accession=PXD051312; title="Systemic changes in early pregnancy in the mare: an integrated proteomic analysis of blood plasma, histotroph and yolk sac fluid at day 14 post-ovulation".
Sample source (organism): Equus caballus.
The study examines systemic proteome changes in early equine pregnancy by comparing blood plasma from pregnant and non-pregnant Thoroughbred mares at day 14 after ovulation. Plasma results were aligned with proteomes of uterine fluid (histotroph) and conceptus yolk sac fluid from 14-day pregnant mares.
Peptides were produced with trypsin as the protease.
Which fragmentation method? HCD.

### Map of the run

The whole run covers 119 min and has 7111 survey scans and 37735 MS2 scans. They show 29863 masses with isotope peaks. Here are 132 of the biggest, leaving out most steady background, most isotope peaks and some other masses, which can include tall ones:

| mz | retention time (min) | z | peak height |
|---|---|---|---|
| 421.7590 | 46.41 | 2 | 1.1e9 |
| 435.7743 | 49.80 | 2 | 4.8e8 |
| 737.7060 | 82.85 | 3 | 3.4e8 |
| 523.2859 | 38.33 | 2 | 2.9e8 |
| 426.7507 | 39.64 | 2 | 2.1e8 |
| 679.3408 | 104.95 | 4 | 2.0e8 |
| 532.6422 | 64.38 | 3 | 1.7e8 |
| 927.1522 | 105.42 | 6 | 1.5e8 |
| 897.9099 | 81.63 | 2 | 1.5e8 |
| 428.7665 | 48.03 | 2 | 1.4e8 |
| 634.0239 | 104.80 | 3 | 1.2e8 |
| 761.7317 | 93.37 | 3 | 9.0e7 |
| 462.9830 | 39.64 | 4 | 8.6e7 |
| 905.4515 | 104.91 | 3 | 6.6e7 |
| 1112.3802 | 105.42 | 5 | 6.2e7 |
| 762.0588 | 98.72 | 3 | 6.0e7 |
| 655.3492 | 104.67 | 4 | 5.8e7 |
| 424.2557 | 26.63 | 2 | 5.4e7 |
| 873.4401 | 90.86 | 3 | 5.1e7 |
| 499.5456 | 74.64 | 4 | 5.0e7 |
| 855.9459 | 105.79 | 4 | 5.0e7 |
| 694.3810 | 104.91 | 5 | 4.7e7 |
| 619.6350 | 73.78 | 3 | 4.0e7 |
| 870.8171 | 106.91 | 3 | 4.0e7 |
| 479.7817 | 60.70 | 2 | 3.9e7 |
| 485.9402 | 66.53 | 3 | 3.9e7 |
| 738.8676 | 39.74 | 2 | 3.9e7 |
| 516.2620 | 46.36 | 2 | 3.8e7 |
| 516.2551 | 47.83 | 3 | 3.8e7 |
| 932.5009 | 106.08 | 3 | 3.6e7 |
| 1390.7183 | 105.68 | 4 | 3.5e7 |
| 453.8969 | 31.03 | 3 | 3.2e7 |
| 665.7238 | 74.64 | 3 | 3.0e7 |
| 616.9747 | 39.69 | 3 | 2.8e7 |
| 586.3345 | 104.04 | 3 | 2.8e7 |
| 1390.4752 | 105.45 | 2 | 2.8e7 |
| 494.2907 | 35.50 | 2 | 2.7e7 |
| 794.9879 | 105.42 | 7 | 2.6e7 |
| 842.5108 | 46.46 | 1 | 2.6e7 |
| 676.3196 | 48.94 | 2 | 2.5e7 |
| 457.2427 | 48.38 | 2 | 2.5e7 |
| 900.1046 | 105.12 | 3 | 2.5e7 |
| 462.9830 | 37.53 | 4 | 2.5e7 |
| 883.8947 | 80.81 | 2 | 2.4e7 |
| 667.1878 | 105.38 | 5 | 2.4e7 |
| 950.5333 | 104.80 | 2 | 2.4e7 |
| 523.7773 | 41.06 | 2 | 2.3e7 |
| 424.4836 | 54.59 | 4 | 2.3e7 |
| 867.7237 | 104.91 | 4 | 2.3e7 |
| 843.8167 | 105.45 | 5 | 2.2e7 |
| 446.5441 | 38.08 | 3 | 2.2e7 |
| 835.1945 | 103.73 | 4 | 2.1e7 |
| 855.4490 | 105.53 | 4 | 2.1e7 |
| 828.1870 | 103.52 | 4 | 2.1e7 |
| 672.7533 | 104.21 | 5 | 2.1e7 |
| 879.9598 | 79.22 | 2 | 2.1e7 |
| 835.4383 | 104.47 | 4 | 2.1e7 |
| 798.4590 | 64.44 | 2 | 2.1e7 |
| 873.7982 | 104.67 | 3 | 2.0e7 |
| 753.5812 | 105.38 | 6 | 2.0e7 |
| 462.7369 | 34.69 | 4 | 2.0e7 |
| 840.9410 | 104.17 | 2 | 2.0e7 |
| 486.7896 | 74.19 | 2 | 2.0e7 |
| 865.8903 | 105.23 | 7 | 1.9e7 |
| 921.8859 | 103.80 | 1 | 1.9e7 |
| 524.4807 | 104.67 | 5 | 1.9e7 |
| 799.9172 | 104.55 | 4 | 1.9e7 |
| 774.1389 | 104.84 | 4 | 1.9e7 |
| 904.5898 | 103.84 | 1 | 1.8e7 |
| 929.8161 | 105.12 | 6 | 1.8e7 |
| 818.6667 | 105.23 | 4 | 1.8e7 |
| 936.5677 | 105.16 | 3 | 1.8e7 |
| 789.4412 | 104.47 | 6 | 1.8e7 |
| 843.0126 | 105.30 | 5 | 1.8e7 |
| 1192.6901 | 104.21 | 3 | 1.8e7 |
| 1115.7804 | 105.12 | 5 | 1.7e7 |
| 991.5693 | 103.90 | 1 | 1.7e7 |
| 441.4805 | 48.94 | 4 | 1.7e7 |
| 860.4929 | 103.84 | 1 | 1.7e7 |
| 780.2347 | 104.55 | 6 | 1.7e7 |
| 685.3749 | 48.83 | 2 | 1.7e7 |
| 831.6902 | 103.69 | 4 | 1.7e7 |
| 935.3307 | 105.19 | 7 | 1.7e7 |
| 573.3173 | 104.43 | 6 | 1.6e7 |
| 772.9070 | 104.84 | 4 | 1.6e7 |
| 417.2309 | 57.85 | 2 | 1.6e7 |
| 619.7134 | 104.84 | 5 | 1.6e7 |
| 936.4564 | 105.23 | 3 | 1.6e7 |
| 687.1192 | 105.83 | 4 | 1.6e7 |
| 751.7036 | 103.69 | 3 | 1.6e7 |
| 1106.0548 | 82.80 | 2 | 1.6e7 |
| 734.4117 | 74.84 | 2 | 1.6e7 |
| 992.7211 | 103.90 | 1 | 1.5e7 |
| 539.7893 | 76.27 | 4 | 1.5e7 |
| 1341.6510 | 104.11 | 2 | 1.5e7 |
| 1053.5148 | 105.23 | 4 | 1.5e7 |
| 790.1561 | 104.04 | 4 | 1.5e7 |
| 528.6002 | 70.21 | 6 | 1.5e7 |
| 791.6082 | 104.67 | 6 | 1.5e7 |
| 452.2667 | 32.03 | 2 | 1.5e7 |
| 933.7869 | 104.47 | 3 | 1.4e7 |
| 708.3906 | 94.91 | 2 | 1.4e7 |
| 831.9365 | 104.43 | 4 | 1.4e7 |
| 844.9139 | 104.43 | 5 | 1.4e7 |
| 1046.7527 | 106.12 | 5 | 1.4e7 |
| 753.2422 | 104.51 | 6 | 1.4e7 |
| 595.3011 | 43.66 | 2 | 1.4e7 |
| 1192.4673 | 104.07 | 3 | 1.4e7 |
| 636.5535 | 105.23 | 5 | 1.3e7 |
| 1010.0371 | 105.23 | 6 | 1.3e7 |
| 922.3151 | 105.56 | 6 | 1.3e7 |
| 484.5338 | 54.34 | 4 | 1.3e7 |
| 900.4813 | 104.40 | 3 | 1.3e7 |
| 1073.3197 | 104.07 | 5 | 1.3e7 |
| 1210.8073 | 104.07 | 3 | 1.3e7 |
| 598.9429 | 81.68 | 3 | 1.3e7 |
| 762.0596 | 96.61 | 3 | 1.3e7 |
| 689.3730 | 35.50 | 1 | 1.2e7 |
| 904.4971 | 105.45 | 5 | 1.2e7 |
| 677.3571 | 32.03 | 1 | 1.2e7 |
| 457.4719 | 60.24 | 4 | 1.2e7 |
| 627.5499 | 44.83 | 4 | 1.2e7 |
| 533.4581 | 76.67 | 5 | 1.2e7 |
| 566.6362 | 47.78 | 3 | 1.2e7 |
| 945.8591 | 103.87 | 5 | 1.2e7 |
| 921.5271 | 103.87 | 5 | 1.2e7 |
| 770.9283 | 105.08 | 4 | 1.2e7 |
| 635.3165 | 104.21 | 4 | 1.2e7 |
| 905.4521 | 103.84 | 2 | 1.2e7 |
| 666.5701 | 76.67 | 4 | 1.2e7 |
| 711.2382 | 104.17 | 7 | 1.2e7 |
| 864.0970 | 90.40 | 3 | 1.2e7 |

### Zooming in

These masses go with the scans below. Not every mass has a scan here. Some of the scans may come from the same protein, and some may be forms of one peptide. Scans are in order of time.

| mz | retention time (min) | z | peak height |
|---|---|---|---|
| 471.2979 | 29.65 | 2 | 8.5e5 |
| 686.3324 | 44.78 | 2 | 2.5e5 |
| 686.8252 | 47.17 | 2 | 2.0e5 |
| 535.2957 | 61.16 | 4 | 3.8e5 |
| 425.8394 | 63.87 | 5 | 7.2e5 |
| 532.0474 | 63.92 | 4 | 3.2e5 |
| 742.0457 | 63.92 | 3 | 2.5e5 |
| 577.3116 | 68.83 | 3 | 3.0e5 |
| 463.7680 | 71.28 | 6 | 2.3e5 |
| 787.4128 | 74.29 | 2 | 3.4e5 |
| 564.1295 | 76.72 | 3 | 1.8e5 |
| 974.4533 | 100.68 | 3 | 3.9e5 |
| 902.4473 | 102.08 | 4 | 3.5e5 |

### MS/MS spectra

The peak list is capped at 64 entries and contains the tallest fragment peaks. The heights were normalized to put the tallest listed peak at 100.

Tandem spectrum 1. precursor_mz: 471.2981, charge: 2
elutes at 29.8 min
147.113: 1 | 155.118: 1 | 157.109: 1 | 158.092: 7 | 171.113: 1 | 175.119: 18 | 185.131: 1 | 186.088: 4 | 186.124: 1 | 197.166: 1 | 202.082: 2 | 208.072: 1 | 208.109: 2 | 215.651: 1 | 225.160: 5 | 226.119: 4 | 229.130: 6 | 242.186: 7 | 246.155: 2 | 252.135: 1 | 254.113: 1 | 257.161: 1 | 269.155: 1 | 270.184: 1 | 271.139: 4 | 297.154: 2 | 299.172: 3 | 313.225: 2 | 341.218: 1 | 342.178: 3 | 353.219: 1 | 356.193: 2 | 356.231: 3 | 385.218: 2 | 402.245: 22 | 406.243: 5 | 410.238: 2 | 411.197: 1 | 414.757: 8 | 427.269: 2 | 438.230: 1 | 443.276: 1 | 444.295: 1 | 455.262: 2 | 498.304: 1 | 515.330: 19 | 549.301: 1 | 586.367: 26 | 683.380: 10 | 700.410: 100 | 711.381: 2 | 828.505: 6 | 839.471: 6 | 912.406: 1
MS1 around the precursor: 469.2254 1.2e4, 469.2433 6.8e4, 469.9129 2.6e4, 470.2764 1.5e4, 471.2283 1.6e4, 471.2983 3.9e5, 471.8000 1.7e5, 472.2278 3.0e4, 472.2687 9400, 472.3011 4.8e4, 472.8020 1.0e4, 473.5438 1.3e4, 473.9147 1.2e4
Fragment matches:
700.41	y7
586.37	y6
402.25	y4
515.33	y5
175.12	y1
683.38	y7-17
414.76	y8(2+)
242.19	b2
158.09	y1-17
828.51	y8
229.13	y2-17
406.24	y8-17(2+)
225.16	b2-17
186.09	int. NA
299.17	int. NAI
356.23	b3
427.27	b4
246.16	y2
385.22	y4-17
356.19	int. NAIG
410.24	b4-17
498.30	y5-17
341.22	int. AIGV
157.11	y1-18
171.11	int. IG
ID: IKNAIGVAR
Probability correct: 0.99
Close rivals: nothing close

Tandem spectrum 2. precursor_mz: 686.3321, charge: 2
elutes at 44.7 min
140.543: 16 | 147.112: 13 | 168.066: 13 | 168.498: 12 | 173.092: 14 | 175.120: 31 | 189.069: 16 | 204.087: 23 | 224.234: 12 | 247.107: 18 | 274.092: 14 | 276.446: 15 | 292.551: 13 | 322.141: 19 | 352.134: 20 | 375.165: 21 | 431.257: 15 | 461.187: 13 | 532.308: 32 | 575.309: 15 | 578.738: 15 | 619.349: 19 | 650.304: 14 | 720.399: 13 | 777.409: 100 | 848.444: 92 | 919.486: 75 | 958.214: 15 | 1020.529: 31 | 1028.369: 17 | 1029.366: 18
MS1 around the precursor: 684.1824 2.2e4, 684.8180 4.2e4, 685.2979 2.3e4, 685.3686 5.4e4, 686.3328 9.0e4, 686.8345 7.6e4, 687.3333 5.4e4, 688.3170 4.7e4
Fragment matches:
777.41	y8
848.44	y9
919.49	y10
532.31	y5
1020.53	y11
352.13	b3
322.14	int. GYT
619.35	y6
189.07	b2
431.26	y4
173.09	int. TA
147.11	y1
720.40	y7
ID: MGYTAAGTSTNGLK
Probability correct: 0.99
Close rivals: nothing close

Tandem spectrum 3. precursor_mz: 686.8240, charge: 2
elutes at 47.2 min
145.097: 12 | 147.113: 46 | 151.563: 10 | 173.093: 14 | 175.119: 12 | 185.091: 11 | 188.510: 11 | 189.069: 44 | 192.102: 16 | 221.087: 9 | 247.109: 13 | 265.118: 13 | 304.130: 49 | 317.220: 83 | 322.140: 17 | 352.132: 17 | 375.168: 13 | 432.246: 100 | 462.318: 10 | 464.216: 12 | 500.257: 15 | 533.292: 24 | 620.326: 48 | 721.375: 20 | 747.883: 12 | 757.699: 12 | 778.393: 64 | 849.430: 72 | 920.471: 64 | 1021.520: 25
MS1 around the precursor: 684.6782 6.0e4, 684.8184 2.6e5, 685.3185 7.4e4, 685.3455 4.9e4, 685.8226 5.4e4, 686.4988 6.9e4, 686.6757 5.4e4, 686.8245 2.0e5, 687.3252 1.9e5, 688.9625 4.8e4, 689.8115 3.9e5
Compared with scan 2, this peptide measures about 0.98 Da heavier. The peaks in common include scan 2's b2, b3 and y1. Shifted by that mass: that scan's y4 to 432.25, y5 to 533.29, y6 to 620.33, y7 to 721.38, y8 to 778.39.
Fragment matches:
432.25	y4
317.22	y3
849.43	y9
920.47	y10
778.39	y8
304.13	int. GYT-18
620.33	y6
147.11	y1
189.07	b2
1021.52	y11
533.29	y5
721.38	y7
352.13	b3
322.14	int. GYT
173.09	int. TA
265.12	int. YT
247.11	int. YT-18
145.10	int. TA-28
ID: MGYTAAGTSTN(deam)GLK
Probability correct: 0.99
Close rivals: nothing close

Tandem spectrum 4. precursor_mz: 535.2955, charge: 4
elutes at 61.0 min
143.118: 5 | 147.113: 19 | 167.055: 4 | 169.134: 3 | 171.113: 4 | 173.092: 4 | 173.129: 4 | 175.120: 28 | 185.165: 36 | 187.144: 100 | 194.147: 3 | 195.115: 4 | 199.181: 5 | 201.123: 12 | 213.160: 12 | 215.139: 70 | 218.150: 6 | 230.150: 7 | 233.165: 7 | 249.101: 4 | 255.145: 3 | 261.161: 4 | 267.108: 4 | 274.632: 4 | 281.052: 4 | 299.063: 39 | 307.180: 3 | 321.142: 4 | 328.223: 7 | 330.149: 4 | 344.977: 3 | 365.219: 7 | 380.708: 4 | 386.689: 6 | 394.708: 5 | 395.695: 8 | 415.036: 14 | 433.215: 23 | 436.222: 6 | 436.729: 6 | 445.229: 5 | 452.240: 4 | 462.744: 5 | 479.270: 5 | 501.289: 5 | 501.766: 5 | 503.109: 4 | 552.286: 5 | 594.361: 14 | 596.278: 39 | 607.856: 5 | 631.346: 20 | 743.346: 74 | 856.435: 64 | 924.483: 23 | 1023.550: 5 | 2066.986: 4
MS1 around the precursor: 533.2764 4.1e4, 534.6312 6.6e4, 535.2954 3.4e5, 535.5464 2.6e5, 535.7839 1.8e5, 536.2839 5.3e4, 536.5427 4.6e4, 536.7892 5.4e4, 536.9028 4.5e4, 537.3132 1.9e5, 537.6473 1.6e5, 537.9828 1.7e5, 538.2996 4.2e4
Fragment matches:
185.17	a2
924.48	y9
147.11	y1
594.36	y5
213.16	b2
201.12	y2-17
365.22	y3
328.22	int. TLL
218.15	y2
436.22	b8-18(2+)
445.23	b8(2+)
1023.55	y10
462.74	y9(2+)
394.71	b7(2+)
479.27	b4
501.77	b9(2+)
607.86	b11(2+)
ID: VLEHTAHTLLVGDSATKFAK
Probability correct: 0.99
Close rivals: nothing close

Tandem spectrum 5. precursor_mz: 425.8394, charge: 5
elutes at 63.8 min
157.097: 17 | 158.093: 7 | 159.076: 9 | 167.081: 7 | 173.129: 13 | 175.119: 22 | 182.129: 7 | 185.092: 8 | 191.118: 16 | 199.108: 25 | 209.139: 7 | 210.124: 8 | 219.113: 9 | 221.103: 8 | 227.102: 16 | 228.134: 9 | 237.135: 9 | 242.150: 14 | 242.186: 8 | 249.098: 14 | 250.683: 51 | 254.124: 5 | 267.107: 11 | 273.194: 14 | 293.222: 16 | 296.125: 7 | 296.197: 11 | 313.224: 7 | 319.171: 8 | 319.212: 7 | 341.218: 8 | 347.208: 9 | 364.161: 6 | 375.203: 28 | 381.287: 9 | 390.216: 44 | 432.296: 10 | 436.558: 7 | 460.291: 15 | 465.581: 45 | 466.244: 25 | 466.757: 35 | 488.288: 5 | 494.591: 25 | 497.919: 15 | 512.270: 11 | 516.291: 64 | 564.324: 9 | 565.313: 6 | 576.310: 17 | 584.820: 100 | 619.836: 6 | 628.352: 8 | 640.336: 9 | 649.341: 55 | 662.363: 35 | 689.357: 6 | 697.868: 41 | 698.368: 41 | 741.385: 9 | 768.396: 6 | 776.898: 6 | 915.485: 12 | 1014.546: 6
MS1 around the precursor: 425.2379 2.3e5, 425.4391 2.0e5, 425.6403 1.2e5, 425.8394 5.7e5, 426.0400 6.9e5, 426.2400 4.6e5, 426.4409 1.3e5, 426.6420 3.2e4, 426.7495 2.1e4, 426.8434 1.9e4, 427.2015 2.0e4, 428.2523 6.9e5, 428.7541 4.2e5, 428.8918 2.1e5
Fragment matches:
584.82	y10(2+)
516.29	y9(2+)
649.34	y11(2+)
465.58	y12(3+)
390.22	y10(3+)
698.37	y12(2+) M+1
697.87	y12(2+)
466.76	y8(2+)
662.36	y6
199.11	int. PE-28
494.59	y13(3+)
466.24	y4
175.12	y1
576.31	y10-17(2+)
157.10	int. SP-28
227.10	int. PE
191.12	int. AF-28
460.29	b4
249.10	int. EH-18
915.49	y8-17
296.20	b3-17
267.11	int. EH
432.30	a4
741.39	y13(2+)
347.21	int. KAF
159.08	int. AS
640.34	y11-18(2+)
219.11	int. AF
237.14	int. HV
185.09	int. SP
242.19	b2
319.17	y3
313.22	b3
167.08	int. SP-18
209.14	int. HV-28
158.09	y1-17
565.31	y5
364.16	int. PEH
689.36	y12-17(2+)
768.40	y14-17(2+)
1014.55	y9-17
776.90	y14(2+)
ID: LKAFLASPEHVNRPVFGSR
Probability correct: 0.99
Close rivals: nothing close

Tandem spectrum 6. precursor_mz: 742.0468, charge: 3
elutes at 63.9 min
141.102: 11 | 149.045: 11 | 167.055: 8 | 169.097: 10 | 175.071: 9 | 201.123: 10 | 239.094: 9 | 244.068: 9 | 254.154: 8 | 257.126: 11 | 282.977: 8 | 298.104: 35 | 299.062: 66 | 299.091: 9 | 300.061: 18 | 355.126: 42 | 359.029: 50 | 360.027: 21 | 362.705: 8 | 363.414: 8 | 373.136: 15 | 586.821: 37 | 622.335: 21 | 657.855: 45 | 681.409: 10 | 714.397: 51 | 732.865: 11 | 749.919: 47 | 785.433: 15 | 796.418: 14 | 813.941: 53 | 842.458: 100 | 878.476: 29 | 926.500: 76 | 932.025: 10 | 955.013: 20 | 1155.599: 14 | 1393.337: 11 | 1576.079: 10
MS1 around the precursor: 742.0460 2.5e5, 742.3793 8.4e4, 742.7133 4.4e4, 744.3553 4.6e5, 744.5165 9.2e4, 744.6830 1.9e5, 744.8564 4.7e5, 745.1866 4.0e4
Fragment matches:
842.46	y20(2+)
926.50	y22(2+)
813.94	y19(2+)
714.40	y16(2+)
749.92	y17(2+)
657.86	y15(2+)
355.13	b4-18
586.82	y13(2+)
298.10	b3-18
622.34	y14(2+)
955.01	y23(2+)
785.43	y18(2+)
373.14	b4
1155.60	y13-17
141.10	int. PA-28
257.13	int. AGGA
169.10	int. PA
ID: (ac)-ADSGPAGGAALAAPAPRPGGGGPGPR
Probability correct: 0.90
Close rivals: nothing close

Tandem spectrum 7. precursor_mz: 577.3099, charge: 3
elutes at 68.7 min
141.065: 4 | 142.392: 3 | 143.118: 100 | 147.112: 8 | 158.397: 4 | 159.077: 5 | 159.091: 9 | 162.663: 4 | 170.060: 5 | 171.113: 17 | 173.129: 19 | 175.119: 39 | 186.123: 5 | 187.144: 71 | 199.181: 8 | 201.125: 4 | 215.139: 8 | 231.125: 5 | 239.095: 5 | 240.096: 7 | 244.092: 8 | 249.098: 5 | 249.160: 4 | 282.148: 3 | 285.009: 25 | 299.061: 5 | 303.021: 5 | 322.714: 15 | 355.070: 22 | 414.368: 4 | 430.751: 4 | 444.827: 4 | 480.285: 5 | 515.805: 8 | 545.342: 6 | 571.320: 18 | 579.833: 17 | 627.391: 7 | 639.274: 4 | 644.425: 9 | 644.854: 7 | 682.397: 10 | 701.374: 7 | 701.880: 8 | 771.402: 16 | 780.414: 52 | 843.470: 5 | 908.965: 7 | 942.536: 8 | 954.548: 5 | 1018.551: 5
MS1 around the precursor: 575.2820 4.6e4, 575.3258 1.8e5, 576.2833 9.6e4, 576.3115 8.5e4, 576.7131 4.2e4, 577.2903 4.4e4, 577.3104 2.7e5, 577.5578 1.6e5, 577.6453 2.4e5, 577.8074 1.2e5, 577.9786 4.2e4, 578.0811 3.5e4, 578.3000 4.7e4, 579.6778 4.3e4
Fragment matches:
143.12	a2
187.14	int. LT-28
780.41	y14(2+)
175.12	y1
173.13	int. VT-28
571.32	y10-17(2+)
579.83	y10(2+)
171.11	b2
771.40	y14-18(2+)
322.71	y5(2+)
644.43	y5
244.09	int. NE
215.14	int. LT
701.88	y12(2+) M+1
515.81	y9(2+)
942.54	y8-17
627.39	y5-17
701.37	y12(2+)
843.47	y7-17
159.08	int. GT
480.29	y8(2+)
430.75	y7(2+)
201.13	int. VT
141.07	int. GT-18
ID: GIGTNEQAVTDVLTRR
Probability correct: 0.99
Close rivals: nothing close

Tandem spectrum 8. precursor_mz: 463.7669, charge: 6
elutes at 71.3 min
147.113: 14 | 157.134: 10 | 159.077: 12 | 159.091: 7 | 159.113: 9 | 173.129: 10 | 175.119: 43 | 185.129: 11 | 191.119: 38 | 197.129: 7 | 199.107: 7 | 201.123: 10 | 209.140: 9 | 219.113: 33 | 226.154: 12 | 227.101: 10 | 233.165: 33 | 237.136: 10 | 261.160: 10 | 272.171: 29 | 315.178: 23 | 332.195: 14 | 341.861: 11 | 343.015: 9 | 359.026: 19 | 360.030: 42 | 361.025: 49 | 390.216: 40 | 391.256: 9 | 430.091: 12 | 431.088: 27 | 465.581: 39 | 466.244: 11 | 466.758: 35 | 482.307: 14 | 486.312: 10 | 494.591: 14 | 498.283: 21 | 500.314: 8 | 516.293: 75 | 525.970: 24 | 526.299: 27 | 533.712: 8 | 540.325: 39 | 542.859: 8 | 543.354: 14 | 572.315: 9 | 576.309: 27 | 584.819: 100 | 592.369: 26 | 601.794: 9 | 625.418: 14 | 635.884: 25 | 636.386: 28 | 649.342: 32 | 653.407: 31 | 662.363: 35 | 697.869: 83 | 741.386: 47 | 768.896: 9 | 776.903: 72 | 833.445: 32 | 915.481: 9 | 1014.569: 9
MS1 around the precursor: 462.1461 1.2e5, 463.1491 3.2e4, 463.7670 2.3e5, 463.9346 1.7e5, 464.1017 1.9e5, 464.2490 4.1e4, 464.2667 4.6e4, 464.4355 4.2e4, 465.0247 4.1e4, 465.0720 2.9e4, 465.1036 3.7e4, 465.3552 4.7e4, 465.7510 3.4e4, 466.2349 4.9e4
Against scan 5, the neutral mass is about 652.40 Da heavier. Recurring here: scan 5's y10(2+), y10(3+), y11(2+), y12(2+), y12(3+), y13(2+), y13(3+) and y14(2+).
Fragment matches:
584.82	y10(2+)
697.87	y12(2+)
516.29	y9(2+)
776.90	y14(2+)
741.39	y13(2+)
175.12	y1
390.22	y10(3+)
465.58	y12(3+)
191.12	int. AF-28
662.36	y6
466.76	y8(2+)
219.11	int. AF
233.17	int. FL-28
649.34	y11(2+)
833.45	y15(2+)
653.41	b6
636.39	b6-17
576.31	y10-17(2+)
315.18	int. SAR
625.42	a6
494.59	y13(3+)
332.20	int. AFL
159.08	int. SA
226.15	int. PK
466.24	y4
185.13	int. LA
173.13	a2
157.13	int. LA-28
227.10	int. PE
201.12	b2
237.14	int. HV
261.16	int. FL
209.14	int. HV-28
915.48	y8-17
197.13	int. PV
199.11	int. PE-28
ID: LSARPKLKAFLASPEHVNRPVFGSR
Probability correct: 0.99
Close rivals: nothing close

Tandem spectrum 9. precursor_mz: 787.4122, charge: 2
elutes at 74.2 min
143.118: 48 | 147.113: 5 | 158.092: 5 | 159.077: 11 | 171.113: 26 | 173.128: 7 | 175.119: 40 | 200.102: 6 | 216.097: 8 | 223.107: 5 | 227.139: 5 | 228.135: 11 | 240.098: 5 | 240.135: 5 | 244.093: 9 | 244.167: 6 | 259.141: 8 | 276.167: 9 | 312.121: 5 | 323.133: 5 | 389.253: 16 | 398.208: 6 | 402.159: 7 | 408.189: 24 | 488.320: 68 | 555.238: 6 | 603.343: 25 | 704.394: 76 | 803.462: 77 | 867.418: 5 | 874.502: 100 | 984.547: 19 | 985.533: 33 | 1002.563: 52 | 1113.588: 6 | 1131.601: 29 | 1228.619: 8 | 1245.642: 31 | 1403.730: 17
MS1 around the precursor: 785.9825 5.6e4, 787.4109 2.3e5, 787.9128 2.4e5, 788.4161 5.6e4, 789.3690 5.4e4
Relative to scan 7, this peptide measures about 156.10 Da lighter. The peaks in common include that scan's b2 and y1. Moved by the same mass: that scan's y5 to 488.32 (y4 here).
Fragment matches:
874.50	y8
803.46	y7
704.39	y6
488.32	y4
1002.56	y9
143.12	a2
175.12	y1
985.53	y9-17
1245.64	y11
1131.60	y10
171.11	b2
603.34	y5
984.55	y9-18
389.25	y3
159.08	int. GT
228.14	b3
276.17	y2
244.09	int. NE
216.10	int. TN
1228.62	y11-17
259.14	y2-17
402.16	int. GTNE
555.24	b6-17
200.10	int. QA
1113.59	y10-18
158.09	y1-17
ID: GIGTNEQAVTDVLTR
Probability correct: 0.99
Close rivals: nothing close

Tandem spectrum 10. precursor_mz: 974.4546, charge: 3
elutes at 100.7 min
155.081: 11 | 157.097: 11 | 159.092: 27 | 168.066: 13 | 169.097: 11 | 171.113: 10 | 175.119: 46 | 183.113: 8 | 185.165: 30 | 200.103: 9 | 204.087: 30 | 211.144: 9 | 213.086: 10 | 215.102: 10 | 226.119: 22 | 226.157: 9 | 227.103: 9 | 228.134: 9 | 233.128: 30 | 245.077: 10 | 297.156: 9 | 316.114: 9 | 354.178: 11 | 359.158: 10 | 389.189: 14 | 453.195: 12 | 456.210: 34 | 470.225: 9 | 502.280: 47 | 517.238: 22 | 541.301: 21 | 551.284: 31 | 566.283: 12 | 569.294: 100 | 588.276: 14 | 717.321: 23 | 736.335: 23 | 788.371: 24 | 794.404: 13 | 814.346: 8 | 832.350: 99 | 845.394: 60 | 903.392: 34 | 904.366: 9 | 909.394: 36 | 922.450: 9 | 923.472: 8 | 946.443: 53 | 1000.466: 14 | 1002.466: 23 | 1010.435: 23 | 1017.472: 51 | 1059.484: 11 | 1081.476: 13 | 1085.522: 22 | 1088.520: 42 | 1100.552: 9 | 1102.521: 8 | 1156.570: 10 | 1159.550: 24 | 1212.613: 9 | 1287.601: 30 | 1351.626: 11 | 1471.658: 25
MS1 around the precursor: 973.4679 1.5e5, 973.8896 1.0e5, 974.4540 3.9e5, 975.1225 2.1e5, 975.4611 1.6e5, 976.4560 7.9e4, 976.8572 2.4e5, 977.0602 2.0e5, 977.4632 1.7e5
Fragment matches:
569.29	b6
845.39	y8-64
946.44	y9-64
1017.47	y10-64
502.28	y4-64
175.12	y1
1088.52	y11-64
909.39	y8
456.21	b5
551.28	b6-18
1471.66	b16
1159.55	y12-64
788.37	y7-64
1010.44	y9
717.32	y15-17(2+)
1085.52	b12
226.12	int. PGA
517.24	int. PGAGAY
541.30	a6
1000.47	y20(2+)
794.40	b9
1081.48	y10
566.28	y4
453.20	y3
157.10	b2
354.18	int. PGAGA
1351.63	y14
1156.57	b13
359.16	b4
922.45	b11
316.11	int. AED
228.13	int. AVG
200.10	int. AGA
227.10	y3(2+)
ID: VGDSPIPGAGAYAEDAVGAAAATGNGDIMM(ox)R
Probability correct: 0.50
Close rivals: VGDSPIPGAGAYAEDAVGAAAATGNGDIM(ox)MR, probability 0.45
Localization is not certain.

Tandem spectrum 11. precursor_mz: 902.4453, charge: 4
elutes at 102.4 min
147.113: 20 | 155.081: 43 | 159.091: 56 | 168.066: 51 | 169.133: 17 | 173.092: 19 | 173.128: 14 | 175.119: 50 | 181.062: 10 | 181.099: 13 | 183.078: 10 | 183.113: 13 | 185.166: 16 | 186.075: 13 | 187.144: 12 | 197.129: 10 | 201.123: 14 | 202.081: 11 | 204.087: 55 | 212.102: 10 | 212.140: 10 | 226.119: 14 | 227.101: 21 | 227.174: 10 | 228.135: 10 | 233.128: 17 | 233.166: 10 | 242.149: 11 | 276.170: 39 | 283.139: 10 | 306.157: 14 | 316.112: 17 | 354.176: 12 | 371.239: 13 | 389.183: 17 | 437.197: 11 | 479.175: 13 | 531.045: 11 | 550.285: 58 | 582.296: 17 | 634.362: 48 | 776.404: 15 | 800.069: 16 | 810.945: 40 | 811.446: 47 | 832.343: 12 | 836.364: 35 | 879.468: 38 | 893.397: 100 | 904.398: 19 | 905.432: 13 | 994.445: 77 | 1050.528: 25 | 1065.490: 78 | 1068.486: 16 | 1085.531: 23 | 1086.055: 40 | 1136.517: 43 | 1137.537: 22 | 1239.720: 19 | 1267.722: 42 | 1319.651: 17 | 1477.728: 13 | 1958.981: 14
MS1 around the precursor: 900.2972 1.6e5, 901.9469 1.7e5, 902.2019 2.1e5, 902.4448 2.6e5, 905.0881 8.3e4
Fragment matches:
893.40	y8
1065.49	y10
994.45	y9
550.29	y4
175.12	y1
634.36	b12(2+)
811.45	b17(2+) M+1
1136.52	y11
155.08	int. PG
1267.72	b12
810.95	b17(2+)
276.17	b2
836.36	y7
173.09	int. AT
1239.72	a12
316.11	int. AED
582.30	int. PGRVGD
306.16	y2
226.12	int. PGA
371.24	b3-18
479.18	int. YAED
354.18	int. PGAGA
437.20	y3
283.14	int. PGAG
228.14	int. AVG
ID: FKIPGRVGDSPIPGAGAYAEDAVGAAAATGNGDIMMR via the M+3 peak
Probability correct: 0.90
Close rivals: nothing close

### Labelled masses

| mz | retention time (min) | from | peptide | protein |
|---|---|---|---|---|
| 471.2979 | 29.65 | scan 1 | IKNAIGVAR | AGA |
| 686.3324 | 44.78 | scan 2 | MGYTAAGTSTNGLK | AGA |
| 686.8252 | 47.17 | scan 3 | MGYTAAGTSTN(deam)GLK | AGA |
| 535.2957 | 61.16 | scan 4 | VLEHTAHTLLVGDSATKFAK | AGA |
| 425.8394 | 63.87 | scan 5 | LKAFLASPEHVNRPVFGSR | a variant or close relative of Glutathione S-transferase (F6VSN2) |
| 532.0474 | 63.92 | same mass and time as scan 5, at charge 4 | LKAFLASPEHVNRPVFGSR | a variant or close relative of Glutathione S-transferase (F6VSN2) |
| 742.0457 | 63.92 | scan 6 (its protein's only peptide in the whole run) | (ac)-ADSGPAGGAALAAPAPRPGGGGPGPR | PPP1R14B (rests on one peptide) |
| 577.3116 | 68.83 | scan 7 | GIGTNEQAVTDVLTRR | Annexin (A0A5F5Q0A5) |
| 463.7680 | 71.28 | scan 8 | LSARPKLKAFLASPEHVNRPVFGSR | a variant or close relative of Glutathione S-transferase (F6VSN2) |
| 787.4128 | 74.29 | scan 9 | GIGTNEQAVTDVLTR | Annexin (A0A5F5Q0A5) |
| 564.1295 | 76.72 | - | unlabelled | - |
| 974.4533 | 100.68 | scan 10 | VGDSPIPGAGAYAEDAVGAAAATGNGDIMM(ox)R (site uncertain) | AGA |
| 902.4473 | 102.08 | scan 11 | FKIPGRVGDSPIPGAGAYAEDAVGAAAATGNGDIMMR via the M+3 peak | AGA |

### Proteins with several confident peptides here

- Scans 1, 2, 3, 4, 10 and 11: 5 peptides of N(4)-(Beta-N-acetylglucosaminyl)-L-asparaginase (AGA, A0A5F5PLI4). These scans cover residues 108-116, 118-137 and 215-265 of its 346 residues.
- Scans 5 and 8: 2 peptides of Glutathione S-transferase (LOC100053249, F6VSN2) or of its close relatives.
- Scans 7 and 9: 2 peptides of Annexin (LOC100052045, A0A5F5Q0A5). These scans cover residues 36-51 of its 323 residues.